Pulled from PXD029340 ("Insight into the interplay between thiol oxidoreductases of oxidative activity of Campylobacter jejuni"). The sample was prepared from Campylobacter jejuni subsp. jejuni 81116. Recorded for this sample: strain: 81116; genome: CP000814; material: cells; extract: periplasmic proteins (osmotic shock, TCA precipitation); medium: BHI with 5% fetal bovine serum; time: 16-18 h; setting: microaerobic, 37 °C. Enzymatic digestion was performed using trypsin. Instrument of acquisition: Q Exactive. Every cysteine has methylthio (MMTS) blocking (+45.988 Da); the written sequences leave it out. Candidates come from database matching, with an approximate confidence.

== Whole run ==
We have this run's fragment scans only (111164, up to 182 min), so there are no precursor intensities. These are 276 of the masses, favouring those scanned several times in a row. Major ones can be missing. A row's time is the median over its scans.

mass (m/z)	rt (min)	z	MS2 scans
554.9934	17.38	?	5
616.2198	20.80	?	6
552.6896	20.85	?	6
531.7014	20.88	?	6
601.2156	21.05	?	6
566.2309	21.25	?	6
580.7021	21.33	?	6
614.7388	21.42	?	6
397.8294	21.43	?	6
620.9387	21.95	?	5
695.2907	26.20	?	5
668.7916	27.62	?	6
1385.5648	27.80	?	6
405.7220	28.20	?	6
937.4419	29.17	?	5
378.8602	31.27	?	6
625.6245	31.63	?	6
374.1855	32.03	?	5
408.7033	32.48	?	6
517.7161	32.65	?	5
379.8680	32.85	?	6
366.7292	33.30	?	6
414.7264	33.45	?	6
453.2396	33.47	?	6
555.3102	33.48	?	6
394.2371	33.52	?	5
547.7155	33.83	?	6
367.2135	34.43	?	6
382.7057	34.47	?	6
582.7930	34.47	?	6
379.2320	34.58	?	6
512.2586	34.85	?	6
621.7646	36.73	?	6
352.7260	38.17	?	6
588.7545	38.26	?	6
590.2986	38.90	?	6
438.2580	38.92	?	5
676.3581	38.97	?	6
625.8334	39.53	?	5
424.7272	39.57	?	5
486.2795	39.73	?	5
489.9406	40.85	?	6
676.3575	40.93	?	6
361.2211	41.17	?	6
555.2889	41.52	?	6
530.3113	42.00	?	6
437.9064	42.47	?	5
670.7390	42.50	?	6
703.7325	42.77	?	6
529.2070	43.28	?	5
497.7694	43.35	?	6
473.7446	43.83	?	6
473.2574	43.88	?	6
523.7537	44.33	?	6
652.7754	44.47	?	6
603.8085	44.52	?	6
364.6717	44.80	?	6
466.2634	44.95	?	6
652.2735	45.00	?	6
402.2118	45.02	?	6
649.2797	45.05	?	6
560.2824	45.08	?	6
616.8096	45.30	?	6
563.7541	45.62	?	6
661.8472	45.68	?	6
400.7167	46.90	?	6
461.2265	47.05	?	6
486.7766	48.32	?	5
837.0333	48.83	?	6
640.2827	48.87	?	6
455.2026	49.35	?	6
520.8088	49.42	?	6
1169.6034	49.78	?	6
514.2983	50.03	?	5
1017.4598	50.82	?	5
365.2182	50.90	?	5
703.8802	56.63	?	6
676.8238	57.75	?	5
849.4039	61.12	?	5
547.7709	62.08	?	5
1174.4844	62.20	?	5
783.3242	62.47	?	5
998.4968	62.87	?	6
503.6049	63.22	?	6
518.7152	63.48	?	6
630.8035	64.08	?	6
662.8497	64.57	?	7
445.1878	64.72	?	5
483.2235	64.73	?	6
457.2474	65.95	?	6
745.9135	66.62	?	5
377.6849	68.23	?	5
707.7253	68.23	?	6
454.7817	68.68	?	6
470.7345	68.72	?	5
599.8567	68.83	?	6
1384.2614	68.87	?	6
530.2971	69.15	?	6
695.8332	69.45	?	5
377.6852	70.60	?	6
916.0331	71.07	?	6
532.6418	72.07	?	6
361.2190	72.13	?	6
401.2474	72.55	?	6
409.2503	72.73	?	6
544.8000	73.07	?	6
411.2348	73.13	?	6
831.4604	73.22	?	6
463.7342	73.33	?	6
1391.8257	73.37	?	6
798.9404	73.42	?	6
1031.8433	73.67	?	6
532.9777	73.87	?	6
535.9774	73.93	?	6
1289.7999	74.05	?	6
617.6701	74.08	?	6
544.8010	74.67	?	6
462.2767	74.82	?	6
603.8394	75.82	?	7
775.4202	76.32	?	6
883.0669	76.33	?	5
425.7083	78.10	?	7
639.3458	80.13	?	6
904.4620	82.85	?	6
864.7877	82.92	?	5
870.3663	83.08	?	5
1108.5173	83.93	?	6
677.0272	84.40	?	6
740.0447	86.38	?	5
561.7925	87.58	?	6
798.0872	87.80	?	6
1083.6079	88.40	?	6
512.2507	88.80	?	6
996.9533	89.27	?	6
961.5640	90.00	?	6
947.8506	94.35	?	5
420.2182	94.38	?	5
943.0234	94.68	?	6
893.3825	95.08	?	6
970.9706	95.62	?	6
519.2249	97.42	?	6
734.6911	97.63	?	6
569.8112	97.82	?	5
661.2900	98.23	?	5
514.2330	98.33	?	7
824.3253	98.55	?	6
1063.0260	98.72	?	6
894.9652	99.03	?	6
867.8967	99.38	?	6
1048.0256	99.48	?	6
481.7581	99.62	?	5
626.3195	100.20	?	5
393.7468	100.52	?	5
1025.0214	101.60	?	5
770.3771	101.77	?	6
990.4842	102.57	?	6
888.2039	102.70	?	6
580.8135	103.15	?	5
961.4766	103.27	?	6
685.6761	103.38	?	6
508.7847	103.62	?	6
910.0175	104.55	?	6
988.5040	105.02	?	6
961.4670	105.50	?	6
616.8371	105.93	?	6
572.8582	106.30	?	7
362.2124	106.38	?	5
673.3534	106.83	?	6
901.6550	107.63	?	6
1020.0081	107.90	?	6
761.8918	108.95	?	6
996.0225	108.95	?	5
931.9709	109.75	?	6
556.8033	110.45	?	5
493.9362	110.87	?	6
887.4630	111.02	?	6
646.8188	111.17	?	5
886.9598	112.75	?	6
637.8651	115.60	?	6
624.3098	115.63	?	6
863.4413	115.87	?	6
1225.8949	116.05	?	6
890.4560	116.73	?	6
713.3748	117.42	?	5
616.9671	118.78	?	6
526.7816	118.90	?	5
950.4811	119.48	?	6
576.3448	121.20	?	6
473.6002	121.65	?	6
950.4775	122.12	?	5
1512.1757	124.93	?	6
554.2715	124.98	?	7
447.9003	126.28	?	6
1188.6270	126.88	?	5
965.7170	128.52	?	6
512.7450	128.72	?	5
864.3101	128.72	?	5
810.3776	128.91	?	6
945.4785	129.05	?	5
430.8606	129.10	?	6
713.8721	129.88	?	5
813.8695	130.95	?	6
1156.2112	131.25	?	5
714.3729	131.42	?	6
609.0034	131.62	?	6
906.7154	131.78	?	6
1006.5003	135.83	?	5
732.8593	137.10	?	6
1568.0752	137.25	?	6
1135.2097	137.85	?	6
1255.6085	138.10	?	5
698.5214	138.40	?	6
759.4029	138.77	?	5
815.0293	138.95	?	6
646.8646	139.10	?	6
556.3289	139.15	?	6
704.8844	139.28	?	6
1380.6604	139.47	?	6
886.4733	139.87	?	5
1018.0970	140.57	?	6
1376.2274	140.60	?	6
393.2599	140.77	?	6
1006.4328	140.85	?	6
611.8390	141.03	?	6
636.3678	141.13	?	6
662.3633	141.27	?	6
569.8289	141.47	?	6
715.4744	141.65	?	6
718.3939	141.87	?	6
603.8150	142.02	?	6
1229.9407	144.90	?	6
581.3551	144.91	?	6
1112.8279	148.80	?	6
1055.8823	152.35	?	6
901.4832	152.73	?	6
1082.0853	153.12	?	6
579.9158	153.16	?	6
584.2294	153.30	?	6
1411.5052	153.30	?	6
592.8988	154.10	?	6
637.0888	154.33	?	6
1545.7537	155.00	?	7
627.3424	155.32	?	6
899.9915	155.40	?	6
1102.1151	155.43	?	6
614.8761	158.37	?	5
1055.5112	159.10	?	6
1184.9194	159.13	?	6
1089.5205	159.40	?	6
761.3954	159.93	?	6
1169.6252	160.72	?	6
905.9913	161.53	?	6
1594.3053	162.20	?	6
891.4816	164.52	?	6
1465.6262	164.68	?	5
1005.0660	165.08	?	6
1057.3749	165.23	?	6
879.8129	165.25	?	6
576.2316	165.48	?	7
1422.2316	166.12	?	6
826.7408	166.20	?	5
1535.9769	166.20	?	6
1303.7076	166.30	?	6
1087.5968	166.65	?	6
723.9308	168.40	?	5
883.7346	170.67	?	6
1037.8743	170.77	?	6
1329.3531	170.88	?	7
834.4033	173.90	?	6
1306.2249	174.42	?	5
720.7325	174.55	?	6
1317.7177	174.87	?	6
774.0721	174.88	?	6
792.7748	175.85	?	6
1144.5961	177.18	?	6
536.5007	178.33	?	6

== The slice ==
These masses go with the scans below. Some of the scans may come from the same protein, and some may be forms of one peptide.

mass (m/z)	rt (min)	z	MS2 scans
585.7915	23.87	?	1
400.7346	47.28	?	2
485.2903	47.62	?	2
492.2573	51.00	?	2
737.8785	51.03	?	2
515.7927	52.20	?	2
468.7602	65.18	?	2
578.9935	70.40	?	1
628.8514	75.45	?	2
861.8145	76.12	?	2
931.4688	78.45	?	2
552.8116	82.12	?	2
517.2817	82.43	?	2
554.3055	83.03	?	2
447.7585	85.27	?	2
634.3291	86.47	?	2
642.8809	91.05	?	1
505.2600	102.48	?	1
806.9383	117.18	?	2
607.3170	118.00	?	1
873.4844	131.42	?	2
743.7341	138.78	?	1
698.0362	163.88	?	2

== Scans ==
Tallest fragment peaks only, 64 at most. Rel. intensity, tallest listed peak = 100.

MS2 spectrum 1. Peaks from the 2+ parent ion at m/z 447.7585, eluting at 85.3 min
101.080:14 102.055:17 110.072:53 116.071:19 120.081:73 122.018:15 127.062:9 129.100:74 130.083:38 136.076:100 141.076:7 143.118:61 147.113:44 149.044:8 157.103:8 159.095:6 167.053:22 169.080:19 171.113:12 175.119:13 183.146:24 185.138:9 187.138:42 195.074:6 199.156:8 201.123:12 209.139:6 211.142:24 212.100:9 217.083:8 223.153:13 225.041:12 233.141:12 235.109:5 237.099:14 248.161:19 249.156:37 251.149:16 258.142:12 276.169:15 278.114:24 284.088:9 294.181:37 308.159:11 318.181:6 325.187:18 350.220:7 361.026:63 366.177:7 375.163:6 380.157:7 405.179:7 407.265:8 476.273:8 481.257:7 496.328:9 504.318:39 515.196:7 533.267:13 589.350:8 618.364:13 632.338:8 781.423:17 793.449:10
Labelled peaks:
147.11 y1 +K
294.18 y2 +F
407.27 y3 +L
504.32 y4 +P
618.36 y5 +N
781.42 y6 +Y
129.10 y1-18
276.17 y2-18
249.16 a2
325.19 internal NPL
375.16 internal YNP
120.08 imm. F
136.08 imm. Y
Best hit: IYNPLFK (confident, 99%)
Source protein: D-alanine--D-alanine ligase (ddl, A8FLL1)

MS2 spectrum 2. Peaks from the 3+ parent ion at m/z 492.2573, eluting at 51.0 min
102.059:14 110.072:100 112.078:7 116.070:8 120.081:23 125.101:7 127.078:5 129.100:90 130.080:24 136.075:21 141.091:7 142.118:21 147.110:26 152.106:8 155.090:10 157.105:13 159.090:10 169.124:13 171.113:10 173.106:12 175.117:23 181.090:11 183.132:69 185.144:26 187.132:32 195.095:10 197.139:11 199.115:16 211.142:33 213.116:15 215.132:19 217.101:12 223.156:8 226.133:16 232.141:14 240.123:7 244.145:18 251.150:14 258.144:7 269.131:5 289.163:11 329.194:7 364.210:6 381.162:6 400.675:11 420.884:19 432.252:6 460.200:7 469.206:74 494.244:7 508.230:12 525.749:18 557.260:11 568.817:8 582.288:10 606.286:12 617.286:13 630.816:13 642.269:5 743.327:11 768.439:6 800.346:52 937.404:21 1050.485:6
Labelled peaks:
175.12 y1 +R
232.14 y2 +G
289.16 y3 +G
557.26 y5 +HM
743.33 y7 +GE
800.35 y8 +G
400.68 y8^2+
937.40 y9 +H
469.21 y9^2+
1050.49 y10 +L
525.75 y10^2+
582.29 y11^2+ +L
630.82 y12^2+ +P
460.20 y9-18^2+
110.07 imm. H
Best hit: LTPLLHGGEHMGGR (confident, 99%)
Source protein: cysteine desulfurase (iscS, A0AAW5EHX1)

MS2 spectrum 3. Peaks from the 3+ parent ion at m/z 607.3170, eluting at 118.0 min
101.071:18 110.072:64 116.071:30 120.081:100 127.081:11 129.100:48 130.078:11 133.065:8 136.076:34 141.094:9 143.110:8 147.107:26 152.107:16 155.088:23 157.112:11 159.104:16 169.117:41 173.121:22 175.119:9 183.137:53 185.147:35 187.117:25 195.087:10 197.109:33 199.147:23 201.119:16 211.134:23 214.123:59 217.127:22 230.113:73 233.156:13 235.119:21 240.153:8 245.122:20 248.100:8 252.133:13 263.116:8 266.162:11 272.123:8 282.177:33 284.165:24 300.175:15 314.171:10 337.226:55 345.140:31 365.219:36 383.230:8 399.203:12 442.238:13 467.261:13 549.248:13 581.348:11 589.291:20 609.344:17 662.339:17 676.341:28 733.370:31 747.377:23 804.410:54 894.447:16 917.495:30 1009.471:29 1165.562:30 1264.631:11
Labelled peaks:
442.24 y4
676.34 y6 +SF
747.38 y7 +A
894.45 y8 +F
1009.47 y9 +D
1165.56 y11 +GV
1264.63 y12 +V
129.10 y1-18
266.16 y2-18
272.12 internal GVD
101.07 imm. Q
110.07 imm. H
120.08 imm. F
Best hit: VNLTQVGVDFASFSAHK (probable, 90%)
Source protein: cysteine desulfurase (iscS, A0AAW5EHX1)

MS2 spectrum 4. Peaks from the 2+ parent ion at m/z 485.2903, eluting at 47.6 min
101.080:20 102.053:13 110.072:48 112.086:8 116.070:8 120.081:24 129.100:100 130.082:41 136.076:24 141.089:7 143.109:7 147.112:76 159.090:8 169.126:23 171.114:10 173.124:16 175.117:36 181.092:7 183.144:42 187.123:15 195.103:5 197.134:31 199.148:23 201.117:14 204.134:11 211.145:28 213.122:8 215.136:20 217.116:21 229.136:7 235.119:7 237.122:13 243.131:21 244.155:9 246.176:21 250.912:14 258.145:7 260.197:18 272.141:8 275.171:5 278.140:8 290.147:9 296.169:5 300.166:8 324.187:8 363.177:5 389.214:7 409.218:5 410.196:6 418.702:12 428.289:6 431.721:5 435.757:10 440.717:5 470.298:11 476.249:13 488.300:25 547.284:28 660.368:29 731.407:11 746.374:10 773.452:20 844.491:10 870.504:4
Labelled peaks:
147.11 y1 +K
204.13 y2 +G
275.17 y3 +A
389.21 y5 +GG
476.25 y6 +S
547.28 y7 +A
660.37 y8 +I
773.45 y9 +L
870.50 y10 +P
435.76 y10^2+
258.15 y3-17
Best hit: VPLIASGGAGK (confident, 99%)
Source protein: Imidazole glycerol phosphate synthase subunit HisF (hisF, A8FNR4) (or a close relative)

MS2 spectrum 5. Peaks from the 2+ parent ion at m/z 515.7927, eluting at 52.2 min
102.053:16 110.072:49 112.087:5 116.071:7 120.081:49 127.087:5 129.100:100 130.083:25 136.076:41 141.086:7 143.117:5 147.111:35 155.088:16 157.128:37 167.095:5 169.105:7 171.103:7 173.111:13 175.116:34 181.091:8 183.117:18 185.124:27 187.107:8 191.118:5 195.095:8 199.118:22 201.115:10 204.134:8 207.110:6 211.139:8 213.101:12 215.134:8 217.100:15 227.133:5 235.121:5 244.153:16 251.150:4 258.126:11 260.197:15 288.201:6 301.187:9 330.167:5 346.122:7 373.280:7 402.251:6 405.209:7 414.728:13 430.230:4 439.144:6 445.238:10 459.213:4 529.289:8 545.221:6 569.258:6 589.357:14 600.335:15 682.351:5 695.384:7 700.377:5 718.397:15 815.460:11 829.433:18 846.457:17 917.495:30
Labelled peaks:
147.11 y1 +K
260.20 y2 +L
373.28 y3 +I
589.36 y5 +SE
718.40 y6 +E
846.46 y7 +Q
917.50 y8 +A
829.43 y7-17
414.73 y7-18^2+
Best hit: IAQESEILK (confident, 99%)
Source protein: Phosphoheptose isomerase (gmhA, A8FMK7)

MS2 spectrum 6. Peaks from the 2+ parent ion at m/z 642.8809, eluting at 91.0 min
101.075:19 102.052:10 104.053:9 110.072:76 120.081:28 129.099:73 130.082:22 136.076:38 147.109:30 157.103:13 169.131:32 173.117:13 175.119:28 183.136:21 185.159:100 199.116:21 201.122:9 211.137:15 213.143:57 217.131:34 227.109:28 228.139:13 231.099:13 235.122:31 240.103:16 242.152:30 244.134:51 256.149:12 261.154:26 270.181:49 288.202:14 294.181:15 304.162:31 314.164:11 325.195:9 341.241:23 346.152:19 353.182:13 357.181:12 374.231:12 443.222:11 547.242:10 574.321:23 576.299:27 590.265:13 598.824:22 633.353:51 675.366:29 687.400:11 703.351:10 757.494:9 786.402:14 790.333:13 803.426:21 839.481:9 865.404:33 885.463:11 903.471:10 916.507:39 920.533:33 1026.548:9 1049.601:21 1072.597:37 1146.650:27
Labelled peaks:
261.15 y2 +NK
576.30 y5 +SDI
675.37 y6 +V
803.43 y7 +Q
916.51 y8 +L
1072.60 y10 +GV
270.18 b3 +LVG
786.40 y7-17
Best hit: LVGVLQVSDINK (confident, 99%)
Source protein: Outer membrane lipoprotein MapA (mapA, A8FM78)

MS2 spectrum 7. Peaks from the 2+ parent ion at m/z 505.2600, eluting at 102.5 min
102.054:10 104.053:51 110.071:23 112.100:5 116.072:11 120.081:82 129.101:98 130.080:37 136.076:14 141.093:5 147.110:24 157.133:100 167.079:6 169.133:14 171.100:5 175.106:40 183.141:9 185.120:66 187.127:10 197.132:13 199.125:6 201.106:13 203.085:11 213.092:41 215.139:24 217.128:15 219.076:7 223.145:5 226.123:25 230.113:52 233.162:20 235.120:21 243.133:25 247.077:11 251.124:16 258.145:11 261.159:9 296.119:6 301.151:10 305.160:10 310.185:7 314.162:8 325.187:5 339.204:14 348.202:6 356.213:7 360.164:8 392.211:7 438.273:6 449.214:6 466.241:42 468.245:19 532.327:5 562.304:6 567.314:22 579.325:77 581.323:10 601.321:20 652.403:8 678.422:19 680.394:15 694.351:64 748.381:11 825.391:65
Labelled peaks:
466.24 y4
579.33 y5 +L
694.35 y6 +D
825.39 y7 +M
305.16 y2-17
449.21 y4-17
562.30 y5-17
157.13 a2
258.15 internal LGS
104.05 imm. M
120.08 imm. F
Best hit: ALMDLGSFR (confident, 99%)
Source protein: Small ribosomal subunit protein uS13 (rpsM, A8FNQ4)

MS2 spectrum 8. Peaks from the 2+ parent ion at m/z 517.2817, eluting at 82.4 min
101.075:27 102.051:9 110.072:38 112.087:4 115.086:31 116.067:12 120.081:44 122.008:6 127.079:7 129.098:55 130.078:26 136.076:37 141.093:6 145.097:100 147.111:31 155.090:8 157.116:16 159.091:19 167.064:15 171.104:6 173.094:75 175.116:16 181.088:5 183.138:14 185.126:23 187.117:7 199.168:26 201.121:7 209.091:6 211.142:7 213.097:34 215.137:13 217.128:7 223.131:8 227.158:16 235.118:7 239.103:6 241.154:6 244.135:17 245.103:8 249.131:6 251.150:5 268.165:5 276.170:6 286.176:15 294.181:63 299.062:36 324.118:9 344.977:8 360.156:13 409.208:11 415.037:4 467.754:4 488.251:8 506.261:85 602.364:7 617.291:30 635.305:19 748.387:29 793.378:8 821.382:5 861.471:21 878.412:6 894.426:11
Labelled peaks:
147.11 y1 +K
294.18 y2 +F
409.21 y3 +D
506.26 y4 +P
635.31 y5 +E
748.39 y6 +L
861.47 y7 +L
173.09 b2 +TA
286.18 b3 +L
276.17 y2-18
488.25 y4-18
617.29 y5-18
268.17 b3-18
145.10 a2
360.16 internal PDF
120.08 imm. F
Best hit: TALLEPDFK (confident, 99%)
Source protein: Phosphoribosyltransferase (BG735_01005, A0A5T0PWH6)

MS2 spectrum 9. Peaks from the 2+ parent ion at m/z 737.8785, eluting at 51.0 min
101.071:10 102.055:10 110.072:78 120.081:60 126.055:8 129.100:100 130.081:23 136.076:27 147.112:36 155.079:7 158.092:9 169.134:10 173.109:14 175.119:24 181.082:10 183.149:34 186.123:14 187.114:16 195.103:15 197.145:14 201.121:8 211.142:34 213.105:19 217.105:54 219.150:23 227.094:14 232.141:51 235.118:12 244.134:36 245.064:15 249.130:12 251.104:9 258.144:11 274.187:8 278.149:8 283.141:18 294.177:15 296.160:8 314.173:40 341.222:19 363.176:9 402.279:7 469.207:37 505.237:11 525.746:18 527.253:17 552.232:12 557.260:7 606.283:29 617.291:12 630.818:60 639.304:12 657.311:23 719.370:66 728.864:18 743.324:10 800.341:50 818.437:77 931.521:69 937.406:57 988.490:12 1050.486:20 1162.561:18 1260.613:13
Same neutral mass as scan 2, at another charge and at about the same time. Shared peaks include scan 2's y5, y7, y8, y9, y9^2+, y10, y10^2+ and y12^2+.
Labelled peaks:
175.12 y1 +R
232.14 y2 +G
557.26 y5 +HMG
743.32 y7 +GE
800.34 y8 +G
937.41 y9 +H
469.21 y9^2+
1050.49 y10 +L
525.75 y10^2+
1260.61 y12 +PL
630.82 y12^2+
158.09 y1-17
294.18 b3-18
102.06 imm. E
110.07 imm. H
Best hit: LTPLLHGGEHMGGR (probable, 95%)
Source protein: cysteine desulfurase (iscS, A0AAW5EHX1)
Probable second peptide in the scan: DENGKLVLTSADGR (2+, m/z 737.88): y5 505.24, y6 606.28, y7 719.37, y8 818.44, y9 931.52

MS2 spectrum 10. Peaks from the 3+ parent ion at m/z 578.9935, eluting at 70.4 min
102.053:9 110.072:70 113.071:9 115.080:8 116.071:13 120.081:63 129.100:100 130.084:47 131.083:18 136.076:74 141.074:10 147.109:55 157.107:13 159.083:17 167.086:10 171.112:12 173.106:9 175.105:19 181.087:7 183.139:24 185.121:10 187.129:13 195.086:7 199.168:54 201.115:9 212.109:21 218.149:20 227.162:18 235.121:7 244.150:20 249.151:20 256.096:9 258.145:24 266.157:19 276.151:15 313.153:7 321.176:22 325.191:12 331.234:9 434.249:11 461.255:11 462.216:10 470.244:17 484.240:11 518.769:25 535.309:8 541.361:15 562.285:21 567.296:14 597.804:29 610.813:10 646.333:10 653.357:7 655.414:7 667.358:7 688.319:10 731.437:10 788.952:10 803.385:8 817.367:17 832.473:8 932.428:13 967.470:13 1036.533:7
Labelled peaks:
218.15 y2 +AK
331.23 y3 +I
655.41 y6 +NPL
731.44 y13^2+
788.95 y14^2+ +D
832.47 y15^2+ +S
967.47 b9
484.24 b9^2+
597.80 b11^2+ +IN
646.33 b12^2+ +P
129.10 y1-18
130.08 y1-17
256.10 b3-18
131.08 a2
110.07 imm. H
120.08 imm. F
Best hit: ASDFVRPGHINPLIAK (confident, 99%)
Source protein: 3,4-dihydroxy-2-butanone 4-phosphate synthase (ribB, Q9PHU4)

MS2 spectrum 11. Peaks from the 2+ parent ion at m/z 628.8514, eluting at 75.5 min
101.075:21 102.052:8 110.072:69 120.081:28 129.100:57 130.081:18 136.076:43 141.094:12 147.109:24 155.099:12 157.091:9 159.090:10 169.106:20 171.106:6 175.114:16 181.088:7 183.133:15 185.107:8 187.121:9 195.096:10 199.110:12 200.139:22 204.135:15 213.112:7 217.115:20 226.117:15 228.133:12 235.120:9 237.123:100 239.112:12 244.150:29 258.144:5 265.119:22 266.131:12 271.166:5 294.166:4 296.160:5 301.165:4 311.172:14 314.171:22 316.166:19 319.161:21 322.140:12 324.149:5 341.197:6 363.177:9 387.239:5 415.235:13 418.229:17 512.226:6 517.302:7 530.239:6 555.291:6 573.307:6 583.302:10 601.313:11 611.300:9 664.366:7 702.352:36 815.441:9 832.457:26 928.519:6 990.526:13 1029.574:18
Labelled peaks:
702.35 y7
815.44 y8 +L
928.52 y9 +L
1029.57 y10 +T
228.13 b2 +NI
311.17 b3-18
200.14 a2
Best hit: NITLLPNTSGAR (probable, 90%)
Source protein: Thiazole synthase (thiG, A8FM94)

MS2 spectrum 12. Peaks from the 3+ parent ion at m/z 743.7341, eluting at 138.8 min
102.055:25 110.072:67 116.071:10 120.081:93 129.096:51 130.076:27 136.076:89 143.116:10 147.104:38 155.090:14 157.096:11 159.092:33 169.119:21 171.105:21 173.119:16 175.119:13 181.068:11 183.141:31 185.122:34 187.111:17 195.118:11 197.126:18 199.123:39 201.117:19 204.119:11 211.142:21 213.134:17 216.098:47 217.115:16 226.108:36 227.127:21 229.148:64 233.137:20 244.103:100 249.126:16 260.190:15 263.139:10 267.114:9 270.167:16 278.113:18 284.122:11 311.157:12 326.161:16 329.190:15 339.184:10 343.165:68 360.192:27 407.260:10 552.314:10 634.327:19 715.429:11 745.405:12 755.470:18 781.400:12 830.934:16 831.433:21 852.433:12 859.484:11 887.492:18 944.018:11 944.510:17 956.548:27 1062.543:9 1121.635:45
Labelled peaks:
407.26 y3 +FLK
1121.64 y11
830.93 y16^2+
887.49 y17^2+ +I
944.02 y18^2+ +I
343.17 b3 +NEV
552.31 y4-18
216.10 a2
102.06 imm. E
110.07 imm. H
120.08 imm. F
136.08 imm. Y
831.43 y16^2+ isotope
Best hit: NEVIISSVEHPAVAAAAYFLK (unlikely, 30%)
Source protein: cysteine desulfurase (iscS, A0AAW5EHX1), if the peptide is right

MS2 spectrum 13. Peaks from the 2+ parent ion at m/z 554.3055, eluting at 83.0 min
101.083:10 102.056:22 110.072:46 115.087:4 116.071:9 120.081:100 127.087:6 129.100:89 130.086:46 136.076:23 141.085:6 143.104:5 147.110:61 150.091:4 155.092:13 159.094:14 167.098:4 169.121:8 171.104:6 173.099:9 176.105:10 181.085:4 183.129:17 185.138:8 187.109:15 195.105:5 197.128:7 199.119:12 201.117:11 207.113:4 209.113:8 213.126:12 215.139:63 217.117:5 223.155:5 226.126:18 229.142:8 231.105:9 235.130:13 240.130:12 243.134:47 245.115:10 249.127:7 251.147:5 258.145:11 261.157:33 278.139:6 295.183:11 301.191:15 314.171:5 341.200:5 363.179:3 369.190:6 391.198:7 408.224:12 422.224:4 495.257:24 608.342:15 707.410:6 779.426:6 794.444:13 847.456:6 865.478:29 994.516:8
Labelled peaks:
261.16 y2 +NK
408.22 y3 +F
495.26 y4 +S
608.34 y5 +L
707.41 y6 +V
794.44 y7 +S
865.48 y8 +A
994.52 y9 +E
243.13 b2 +LE
314.17 b3 +A
847.46 b8
130.09 y1-17
391.20 y3-17
215.14 a2
187.11 internal SV
258.15 internal ASV
102.06 imm. E
120.08 imm. F
Best hit: LEASVLSFNK (confident, 99%)
Source protein: D-alanine--D-alanine ligase (ddl, A8FLL1)

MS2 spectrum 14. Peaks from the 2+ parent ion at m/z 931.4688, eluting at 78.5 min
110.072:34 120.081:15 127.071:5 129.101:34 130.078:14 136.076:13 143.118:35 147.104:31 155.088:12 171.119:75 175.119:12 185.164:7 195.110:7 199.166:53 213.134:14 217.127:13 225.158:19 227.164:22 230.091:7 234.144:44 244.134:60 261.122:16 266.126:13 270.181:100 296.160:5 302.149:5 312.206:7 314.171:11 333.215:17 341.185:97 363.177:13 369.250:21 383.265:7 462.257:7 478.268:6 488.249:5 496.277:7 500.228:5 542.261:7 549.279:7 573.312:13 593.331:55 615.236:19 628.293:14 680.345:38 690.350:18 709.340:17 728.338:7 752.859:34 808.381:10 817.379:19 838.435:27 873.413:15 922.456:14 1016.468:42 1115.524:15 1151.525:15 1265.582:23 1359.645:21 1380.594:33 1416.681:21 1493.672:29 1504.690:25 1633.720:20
Labelled peaks:
234.14 y2 +SK
333.22 y3 +V
496.28 y4 +Y
593.33 y5 +P
922.46 y8 +QNS
1151.53 y10 +ND
1265.58 y11 +N
1380.59 y12 +D
1493.67 y13 +L
270.18 b3 +GIV
369.25 b4 +V
129.10 y1-18
478.27 y4-18
143.12 a2
136.08 imm. Y
Best hit: GIVVLDNNDQNSPYVSK (confident, 99%)
Source protein: Outer membrane lipoprotein MapA (mapA, A8FM78)

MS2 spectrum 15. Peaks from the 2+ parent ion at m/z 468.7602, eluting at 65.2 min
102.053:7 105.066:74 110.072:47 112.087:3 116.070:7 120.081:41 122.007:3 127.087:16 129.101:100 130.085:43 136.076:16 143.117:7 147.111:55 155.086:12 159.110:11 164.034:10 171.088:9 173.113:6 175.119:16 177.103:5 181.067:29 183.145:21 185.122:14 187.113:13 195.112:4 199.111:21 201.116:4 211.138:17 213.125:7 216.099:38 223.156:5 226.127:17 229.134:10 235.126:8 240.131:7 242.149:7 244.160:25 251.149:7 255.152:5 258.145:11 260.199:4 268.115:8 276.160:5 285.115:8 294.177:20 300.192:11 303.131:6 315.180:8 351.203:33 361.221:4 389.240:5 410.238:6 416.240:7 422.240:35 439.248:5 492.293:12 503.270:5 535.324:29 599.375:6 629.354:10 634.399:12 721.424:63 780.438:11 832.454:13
Labelled peaks:
147.11 y1 +K
294.18 y2 +F
351.20 y3 +G
422.24 y4 +A
535.32 y5 +L
634.40 y6 +V
721.42 y7 +S
361.22 y7^2+
216.10 b2 +SQ
303.13 b3 +S
129.10 y1-18
130.09 y1-17
832.45 y8-17
416.24 y8-18^2+
285.12 b3-18
242.15 internal LAG
300.19 internal SVL
120.08 imm. F
Best hit: SQSVLAGFK (confident, 99%)
Source protein: 3,4-dihydroxy-2-butanone 4-phosphate synthase (ribB, Q9PHU4)

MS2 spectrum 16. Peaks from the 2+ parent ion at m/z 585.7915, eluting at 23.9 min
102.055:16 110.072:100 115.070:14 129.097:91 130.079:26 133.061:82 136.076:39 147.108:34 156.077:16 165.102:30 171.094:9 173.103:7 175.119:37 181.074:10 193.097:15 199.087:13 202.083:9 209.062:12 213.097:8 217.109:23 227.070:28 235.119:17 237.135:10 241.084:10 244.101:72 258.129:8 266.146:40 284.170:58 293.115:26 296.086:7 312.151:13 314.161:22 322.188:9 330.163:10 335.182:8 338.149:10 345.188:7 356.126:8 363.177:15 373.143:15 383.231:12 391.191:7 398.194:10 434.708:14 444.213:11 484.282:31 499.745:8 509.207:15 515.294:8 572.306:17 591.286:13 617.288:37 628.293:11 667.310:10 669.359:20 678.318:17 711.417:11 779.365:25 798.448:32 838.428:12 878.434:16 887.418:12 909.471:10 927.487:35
Labelled peaks:
284.17 y2 +HK
484.28 y4 +TV
711.42 y6 +NI
798.45 y7 +S
927.49 y8 +E
373.14 b3 +DQE
887.42 b8
909.47 y8-18
227.07 b2-17
444.21 internal ESNI
102.06 imm. E
110.07 imm. H
Best hit: DQESNITVHK (confident, 98%)
Source protein: UDP-galactopyranose mutase (glf, A0A5T0DII6)

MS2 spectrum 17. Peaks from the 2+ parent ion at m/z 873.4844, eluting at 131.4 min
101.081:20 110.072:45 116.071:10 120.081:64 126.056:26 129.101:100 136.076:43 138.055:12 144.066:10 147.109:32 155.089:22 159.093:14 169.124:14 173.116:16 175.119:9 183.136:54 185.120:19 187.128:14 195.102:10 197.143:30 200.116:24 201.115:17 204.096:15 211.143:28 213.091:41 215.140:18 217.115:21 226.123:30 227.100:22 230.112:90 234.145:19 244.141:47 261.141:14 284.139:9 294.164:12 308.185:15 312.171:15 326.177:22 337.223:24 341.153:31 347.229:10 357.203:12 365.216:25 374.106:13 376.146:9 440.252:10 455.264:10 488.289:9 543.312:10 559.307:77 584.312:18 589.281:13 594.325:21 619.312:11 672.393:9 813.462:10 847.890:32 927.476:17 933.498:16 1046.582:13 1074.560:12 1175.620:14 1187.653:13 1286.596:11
Labelled peaks:
147.11 y1 +K
234.15 y2 +S
347.23 y3 +L
559.31 y5 +PD
672.39 y6 +I
933.50 y8 +FN
1046.58 y9 +I
1175.62 y10 +E
813.46 b7
1074.56 b9 +FN
1187.65 b10 +I
594.33 b10^2+
129.10 y1-18
217.12 y2-17
440.25 b4-18
120.08 imm. F
Best hit: KLDTIEIFNIPDLSK (confident, 99%)
Source protein: Phosphoribosyltransferase (BG735_01005, A0A5T0PWH6)

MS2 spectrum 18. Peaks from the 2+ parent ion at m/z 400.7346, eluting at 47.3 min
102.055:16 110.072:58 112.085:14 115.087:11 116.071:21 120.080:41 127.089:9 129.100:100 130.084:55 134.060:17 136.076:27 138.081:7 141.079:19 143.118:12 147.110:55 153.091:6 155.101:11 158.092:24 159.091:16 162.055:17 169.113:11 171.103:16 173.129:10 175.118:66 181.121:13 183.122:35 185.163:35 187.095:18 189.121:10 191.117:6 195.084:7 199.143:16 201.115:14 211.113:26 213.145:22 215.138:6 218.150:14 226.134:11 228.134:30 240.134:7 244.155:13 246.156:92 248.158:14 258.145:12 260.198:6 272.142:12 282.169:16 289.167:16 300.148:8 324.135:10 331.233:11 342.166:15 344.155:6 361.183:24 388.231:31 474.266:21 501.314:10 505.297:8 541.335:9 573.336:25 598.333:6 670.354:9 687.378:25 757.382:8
Labelled peaks:
175.12 y1 +R
246.16 y2 +A
361.18 y3 +D
474.27 y4 +I
573.34 y5 +V
687.38 y6 +N
228.13 b2 +LN
158.09 y1-17
344.16 y3-17
670.35 y6-17
Best hit: LNVIDAR (confident, 99%)
Source protein: Iron-sulfur cluster-binding protein (APU83_07290, A0A5T0Z8W9)

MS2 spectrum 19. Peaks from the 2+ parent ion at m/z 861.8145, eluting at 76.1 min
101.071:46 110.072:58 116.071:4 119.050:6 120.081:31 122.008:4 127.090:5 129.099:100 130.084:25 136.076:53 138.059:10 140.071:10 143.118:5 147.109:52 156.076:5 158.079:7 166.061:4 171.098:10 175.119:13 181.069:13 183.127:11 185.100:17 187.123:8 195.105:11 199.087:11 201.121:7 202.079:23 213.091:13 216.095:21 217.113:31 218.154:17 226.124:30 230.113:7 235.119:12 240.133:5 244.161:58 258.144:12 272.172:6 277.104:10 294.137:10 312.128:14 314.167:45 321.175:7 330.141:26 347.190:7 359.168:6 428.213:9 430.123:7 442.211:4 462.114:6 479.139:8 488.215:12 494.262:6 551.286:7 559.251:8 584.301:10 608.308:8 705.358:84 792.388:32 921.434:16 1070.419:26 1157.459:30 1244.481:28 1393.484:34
Labelled peaks:
218.15 y2 +AK
347.19 y3 +E
494.26 y4 +F
551.29 y5 +G
608.31 y6 +G
705.36 y7 +P
792.39 y8 +S
921.43 y9 +E
1070.42 y10 +C
1157.46 y11 +S
1244.48 y12 +S
1393.48 y13 +C
202.08 b2 +NS
330.14 b3 +Q
479.14 b4 +C
130.08 y1-17
201.12 y2-17
312.13 b3-18
462.11 b4-17
488.22 internal PGGFE
559.25 internal PGGFEA
101.07 imm. Q
120.08 imm. F
Best hit: NSQCSSCESPGGFEAK (confident, 99%)
Source protein: Outer membrane lipoprotein MapA (mapA, A8FM78)

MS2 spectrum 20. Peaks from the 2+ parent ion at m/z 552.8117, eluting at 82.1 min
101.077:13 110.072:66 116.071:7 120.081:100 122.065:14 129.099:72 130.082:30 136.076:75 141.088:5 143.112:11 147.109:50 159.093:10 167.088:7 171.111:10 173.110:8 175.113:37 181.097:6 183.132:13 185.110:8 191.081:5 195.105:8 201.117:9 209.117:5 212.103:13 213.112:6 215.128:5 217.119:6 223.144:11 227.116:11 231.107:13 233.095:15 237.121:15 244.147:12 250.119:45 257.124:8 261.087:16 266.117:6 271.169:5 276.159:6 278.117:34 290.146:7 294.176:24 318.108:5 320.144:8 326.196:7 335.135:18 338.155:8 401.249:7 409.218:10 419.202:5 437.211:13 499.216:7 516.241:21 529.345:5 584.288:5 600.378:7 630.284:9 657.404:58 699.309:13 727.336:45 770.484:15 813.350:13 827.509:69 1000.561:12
Labelled peaks:
529.35 y4
600.38 y5 +A
657.40 y6 +G
770.48 y7 +I
827.51 y8 +G
278.12 b2 +NY
335.14 b3 +G
261.09 b2-17
318.11 b3-17
250.12 a2
257.12 internal GAQ
136.08 imm. Y
Best hit: NYGIGAQILR (confident, 99%)
Source protein: 3,4-dihydroxy-2-butanone 4-phosphate synthase (ribB, Q9PHU4)

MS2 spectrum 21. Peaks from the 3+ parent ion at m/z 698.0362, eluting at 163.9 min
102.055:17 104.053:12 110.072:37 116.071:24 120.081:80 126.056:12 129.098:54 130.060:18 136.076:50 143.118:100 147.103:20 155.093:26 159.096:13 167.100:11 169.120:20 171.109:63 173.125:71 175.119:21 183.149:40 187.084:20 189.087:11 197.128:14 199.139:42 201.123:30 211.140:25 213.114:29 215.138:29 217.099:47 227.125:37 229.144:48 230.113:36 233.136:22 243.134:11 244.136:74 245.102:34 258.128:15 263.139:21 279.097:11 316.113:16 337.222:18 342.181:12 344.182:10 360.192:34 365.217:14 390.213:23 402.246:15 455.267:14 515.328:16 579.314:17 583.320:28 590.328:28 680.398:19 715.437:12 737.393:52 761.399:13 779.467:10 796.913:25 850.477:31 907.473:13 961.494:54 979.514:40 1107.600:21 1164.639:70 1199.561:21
Labelled peaks:
175.12 y1 +R
390.21 y3 +TN
590.33 y5 +SI
737.39 y6 +F
850.48 y7 +I
979.51 y8 +E
1107.60 y9 +K
1164.64 y10 +G
761.40 y13^2+ +DEI
796.91 y14^2+ +A
961.49 y17^2+ +SEI
360.19 y6-18^2+
143.12 a2
316.11 internal ADE
102.06 imm. E
120.08 imm. F
Best hit: AVSEIADEIGKEIFSITNR (confident, 99%)
Source protein: Replicative DNA helicase (FR170_02660, A0A6C7NB45)

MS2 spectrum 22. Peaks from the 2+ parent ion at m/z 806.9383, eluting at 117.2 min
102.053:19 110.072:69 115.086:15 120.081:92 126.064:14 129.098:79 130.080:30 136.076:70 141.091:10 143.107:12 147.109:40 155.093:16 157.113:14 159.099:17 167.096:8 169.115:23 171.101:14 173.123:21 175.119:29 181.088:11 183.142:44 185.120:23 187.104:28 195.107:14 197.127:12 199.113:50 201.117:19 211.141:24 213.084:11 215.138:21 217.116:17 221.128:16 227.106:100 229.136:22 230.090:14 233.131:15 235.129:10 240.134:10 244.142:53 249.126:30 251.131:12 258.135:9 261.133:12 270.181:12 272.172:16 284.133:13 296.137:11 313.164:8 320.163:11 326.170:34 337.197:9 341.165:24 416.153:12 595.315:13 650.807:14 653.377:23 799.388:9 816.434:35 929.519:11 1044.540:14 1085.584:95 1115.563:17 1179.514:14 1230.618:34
Labelled peaks:
175.12 y1 +R
272.17 y2 +P
653.38 y6
816.43 y7 +Y
929.52 y8 +I
1044.54 y9 +D
1115.56 y10 +A
1230.62 y11 +D
270.18 b3 +VGI
136.08 imm. Y
Best hit: VGILDADIYGPNIPR (confident, 99%)
Source protein: Iron-sulfur cluster carrier protein (CHQ01_04685, A0A5Y9JC40)

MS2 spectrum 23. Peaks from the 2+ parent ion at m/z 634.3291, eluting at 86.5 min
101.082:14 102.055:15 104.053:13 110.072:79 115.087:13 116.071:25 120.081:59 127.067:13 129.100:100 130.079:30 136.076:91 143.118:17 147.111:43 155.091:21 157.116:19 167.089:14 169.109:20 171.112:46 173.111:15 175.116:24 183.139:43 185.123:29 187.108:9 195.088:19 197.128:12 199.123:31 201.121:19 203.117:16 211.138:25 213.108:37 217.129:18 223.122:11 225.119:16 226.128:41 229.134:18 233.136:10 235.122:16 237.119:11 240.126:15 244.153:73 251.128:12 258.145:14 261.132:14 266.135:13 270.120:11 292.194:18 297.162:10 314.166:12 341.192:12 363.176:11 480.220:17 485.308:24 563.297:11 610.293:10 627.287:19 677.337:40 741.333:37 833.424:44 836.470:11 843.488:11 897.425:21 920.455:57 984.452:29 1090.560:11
Labelled peaks:
175.12 y1 +R
480.22 y4 +AM[+15.9949]S
627.29 y5 +F
741.33 y6 +N
897.43 y8 +GV
984.45 y9 +S
171.11 b2 +LG
677.34 y6-64
833.42 y8-64
920.46 y9-64
1090.56 y11-64
143.12 a2
104.05 imm. M
120.08 imm. F
Best hit: LGLSGVNFAM[+15.9949]SR (confident, 99%)
Source protein: Iron-sulfur cluster-binding protein (APU83_07290, A0A5T0Z8W9)

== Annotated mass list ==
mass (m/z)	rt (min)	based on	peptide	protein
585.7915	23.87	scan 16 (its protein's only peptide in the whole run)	DQESNITVHK	glf (rests on one peptide)
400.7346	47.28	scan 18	LNVIDAR	Iron-sulfur cluster-binding protein (A0A5T0Z8W9)
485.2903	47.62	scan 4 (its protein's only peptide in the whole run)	VPLIASGGAGK	hisF (or a close relative) (rests on one peptide)
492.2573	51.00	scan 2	LTPLLHGGEHMGGR	iscS
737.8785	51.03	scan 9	LTPLLHGGEHMGGR	iscS
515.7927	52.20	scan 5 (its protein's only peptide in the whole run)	IAQESEILK	gmhA (rests on one peptide)
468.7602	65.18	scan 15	SQSVLAGFK	ribB
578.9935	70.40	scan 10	ASDFVRPGHINPLIAK	ribB
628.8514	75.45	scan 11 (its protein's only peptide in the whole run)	NITLLPNTSGAR	thiG (rests on one peptide)
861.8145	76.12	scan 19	NSQCSSCESPGGFEAK	mapA
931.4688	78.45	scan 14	GIVVLDNNDQNSPYVSK	mapA
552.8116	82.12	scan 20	NYGIGAQILR	ribB
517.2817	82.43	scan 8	TALLEPDFK	Phosphoribosyltransferase (A0A5T0PWH6)
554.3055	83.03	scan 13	LEASVLSFNK	ddl
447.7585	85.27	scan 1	IYNPLFK	ddl
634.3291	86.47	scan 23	LGLSGVNFAM[+15.9949]SR	Iron-sulfur cluster-binding protein (A0A5T0Z8W9)
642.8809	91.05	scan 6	LVGVLQVSDINK	mapA
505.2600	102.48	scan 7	ALMDLGSFR	rpsM
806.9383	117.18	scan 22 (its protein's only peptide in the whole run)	VGILDADIYGPNIPR	Iron-sulfur cluster carrier protein (A0A5Y9JC40) (rests on one peptide)
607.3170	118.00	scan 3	VNLTQVGVDFASFSAHK	iscS
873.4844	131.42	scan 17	KLDTIEIFNIPDLSK	Phosphoribosyltransferase (A0A5T0PWH6)
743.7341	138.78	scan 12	NEVIISSVEHPAVAAAAYFLK (only a guess)	iscS, if the peptide is right
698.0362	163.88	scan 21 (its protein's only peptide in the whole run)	AVSEIADEIGKEIFSITNR	Replicative DNA helicase (A0A6C7NB45) (rests on one peptide)

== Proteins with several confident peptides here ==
- Scans 1 and 13: 2 peptides of D-alanine--D-alanine ligase (ddl, A8FLL1). These scans cover residues 120-129 and 271-277 of its 346 residues.
- Scans 2, 3 and 9: 2 peptides of cysteine desulfurase (iscS, A0AAW5EHX1). These scans cover residues 188-204 and 222-235 of its 393 residues. Scan 12 may belong here too.
- Scans 6, 14 and 19: 3 peptides of Outer membrane lipoprotein MapA (mapA, A8FM78). These scans cover residues 34-49, 123-139 and 160-171 of its 214 residues.
- Scans 8 and 17: 2 peptides of Phosphoribosyltransferase (BG735_01005, A0A5T0PWH6). These scans cover residues 65-79 and 122-130 of its 147 residues.
- Scans 10, 15 and 20: 3 peptides of 3,4-dihydroxy-2-butanone 4-phosphate synthase (ribB, Q9PHU4). These scans cover residues 117-132, 211-219 and 296-305 of its 339 residues.
- Scans 18 and 23: 2 peptides of Iron-sulfur cluster-binding protein (APU83_07290, A0A5T0Z8W9). These scans cover residues 36-42 and 200-211 of its 479 residues.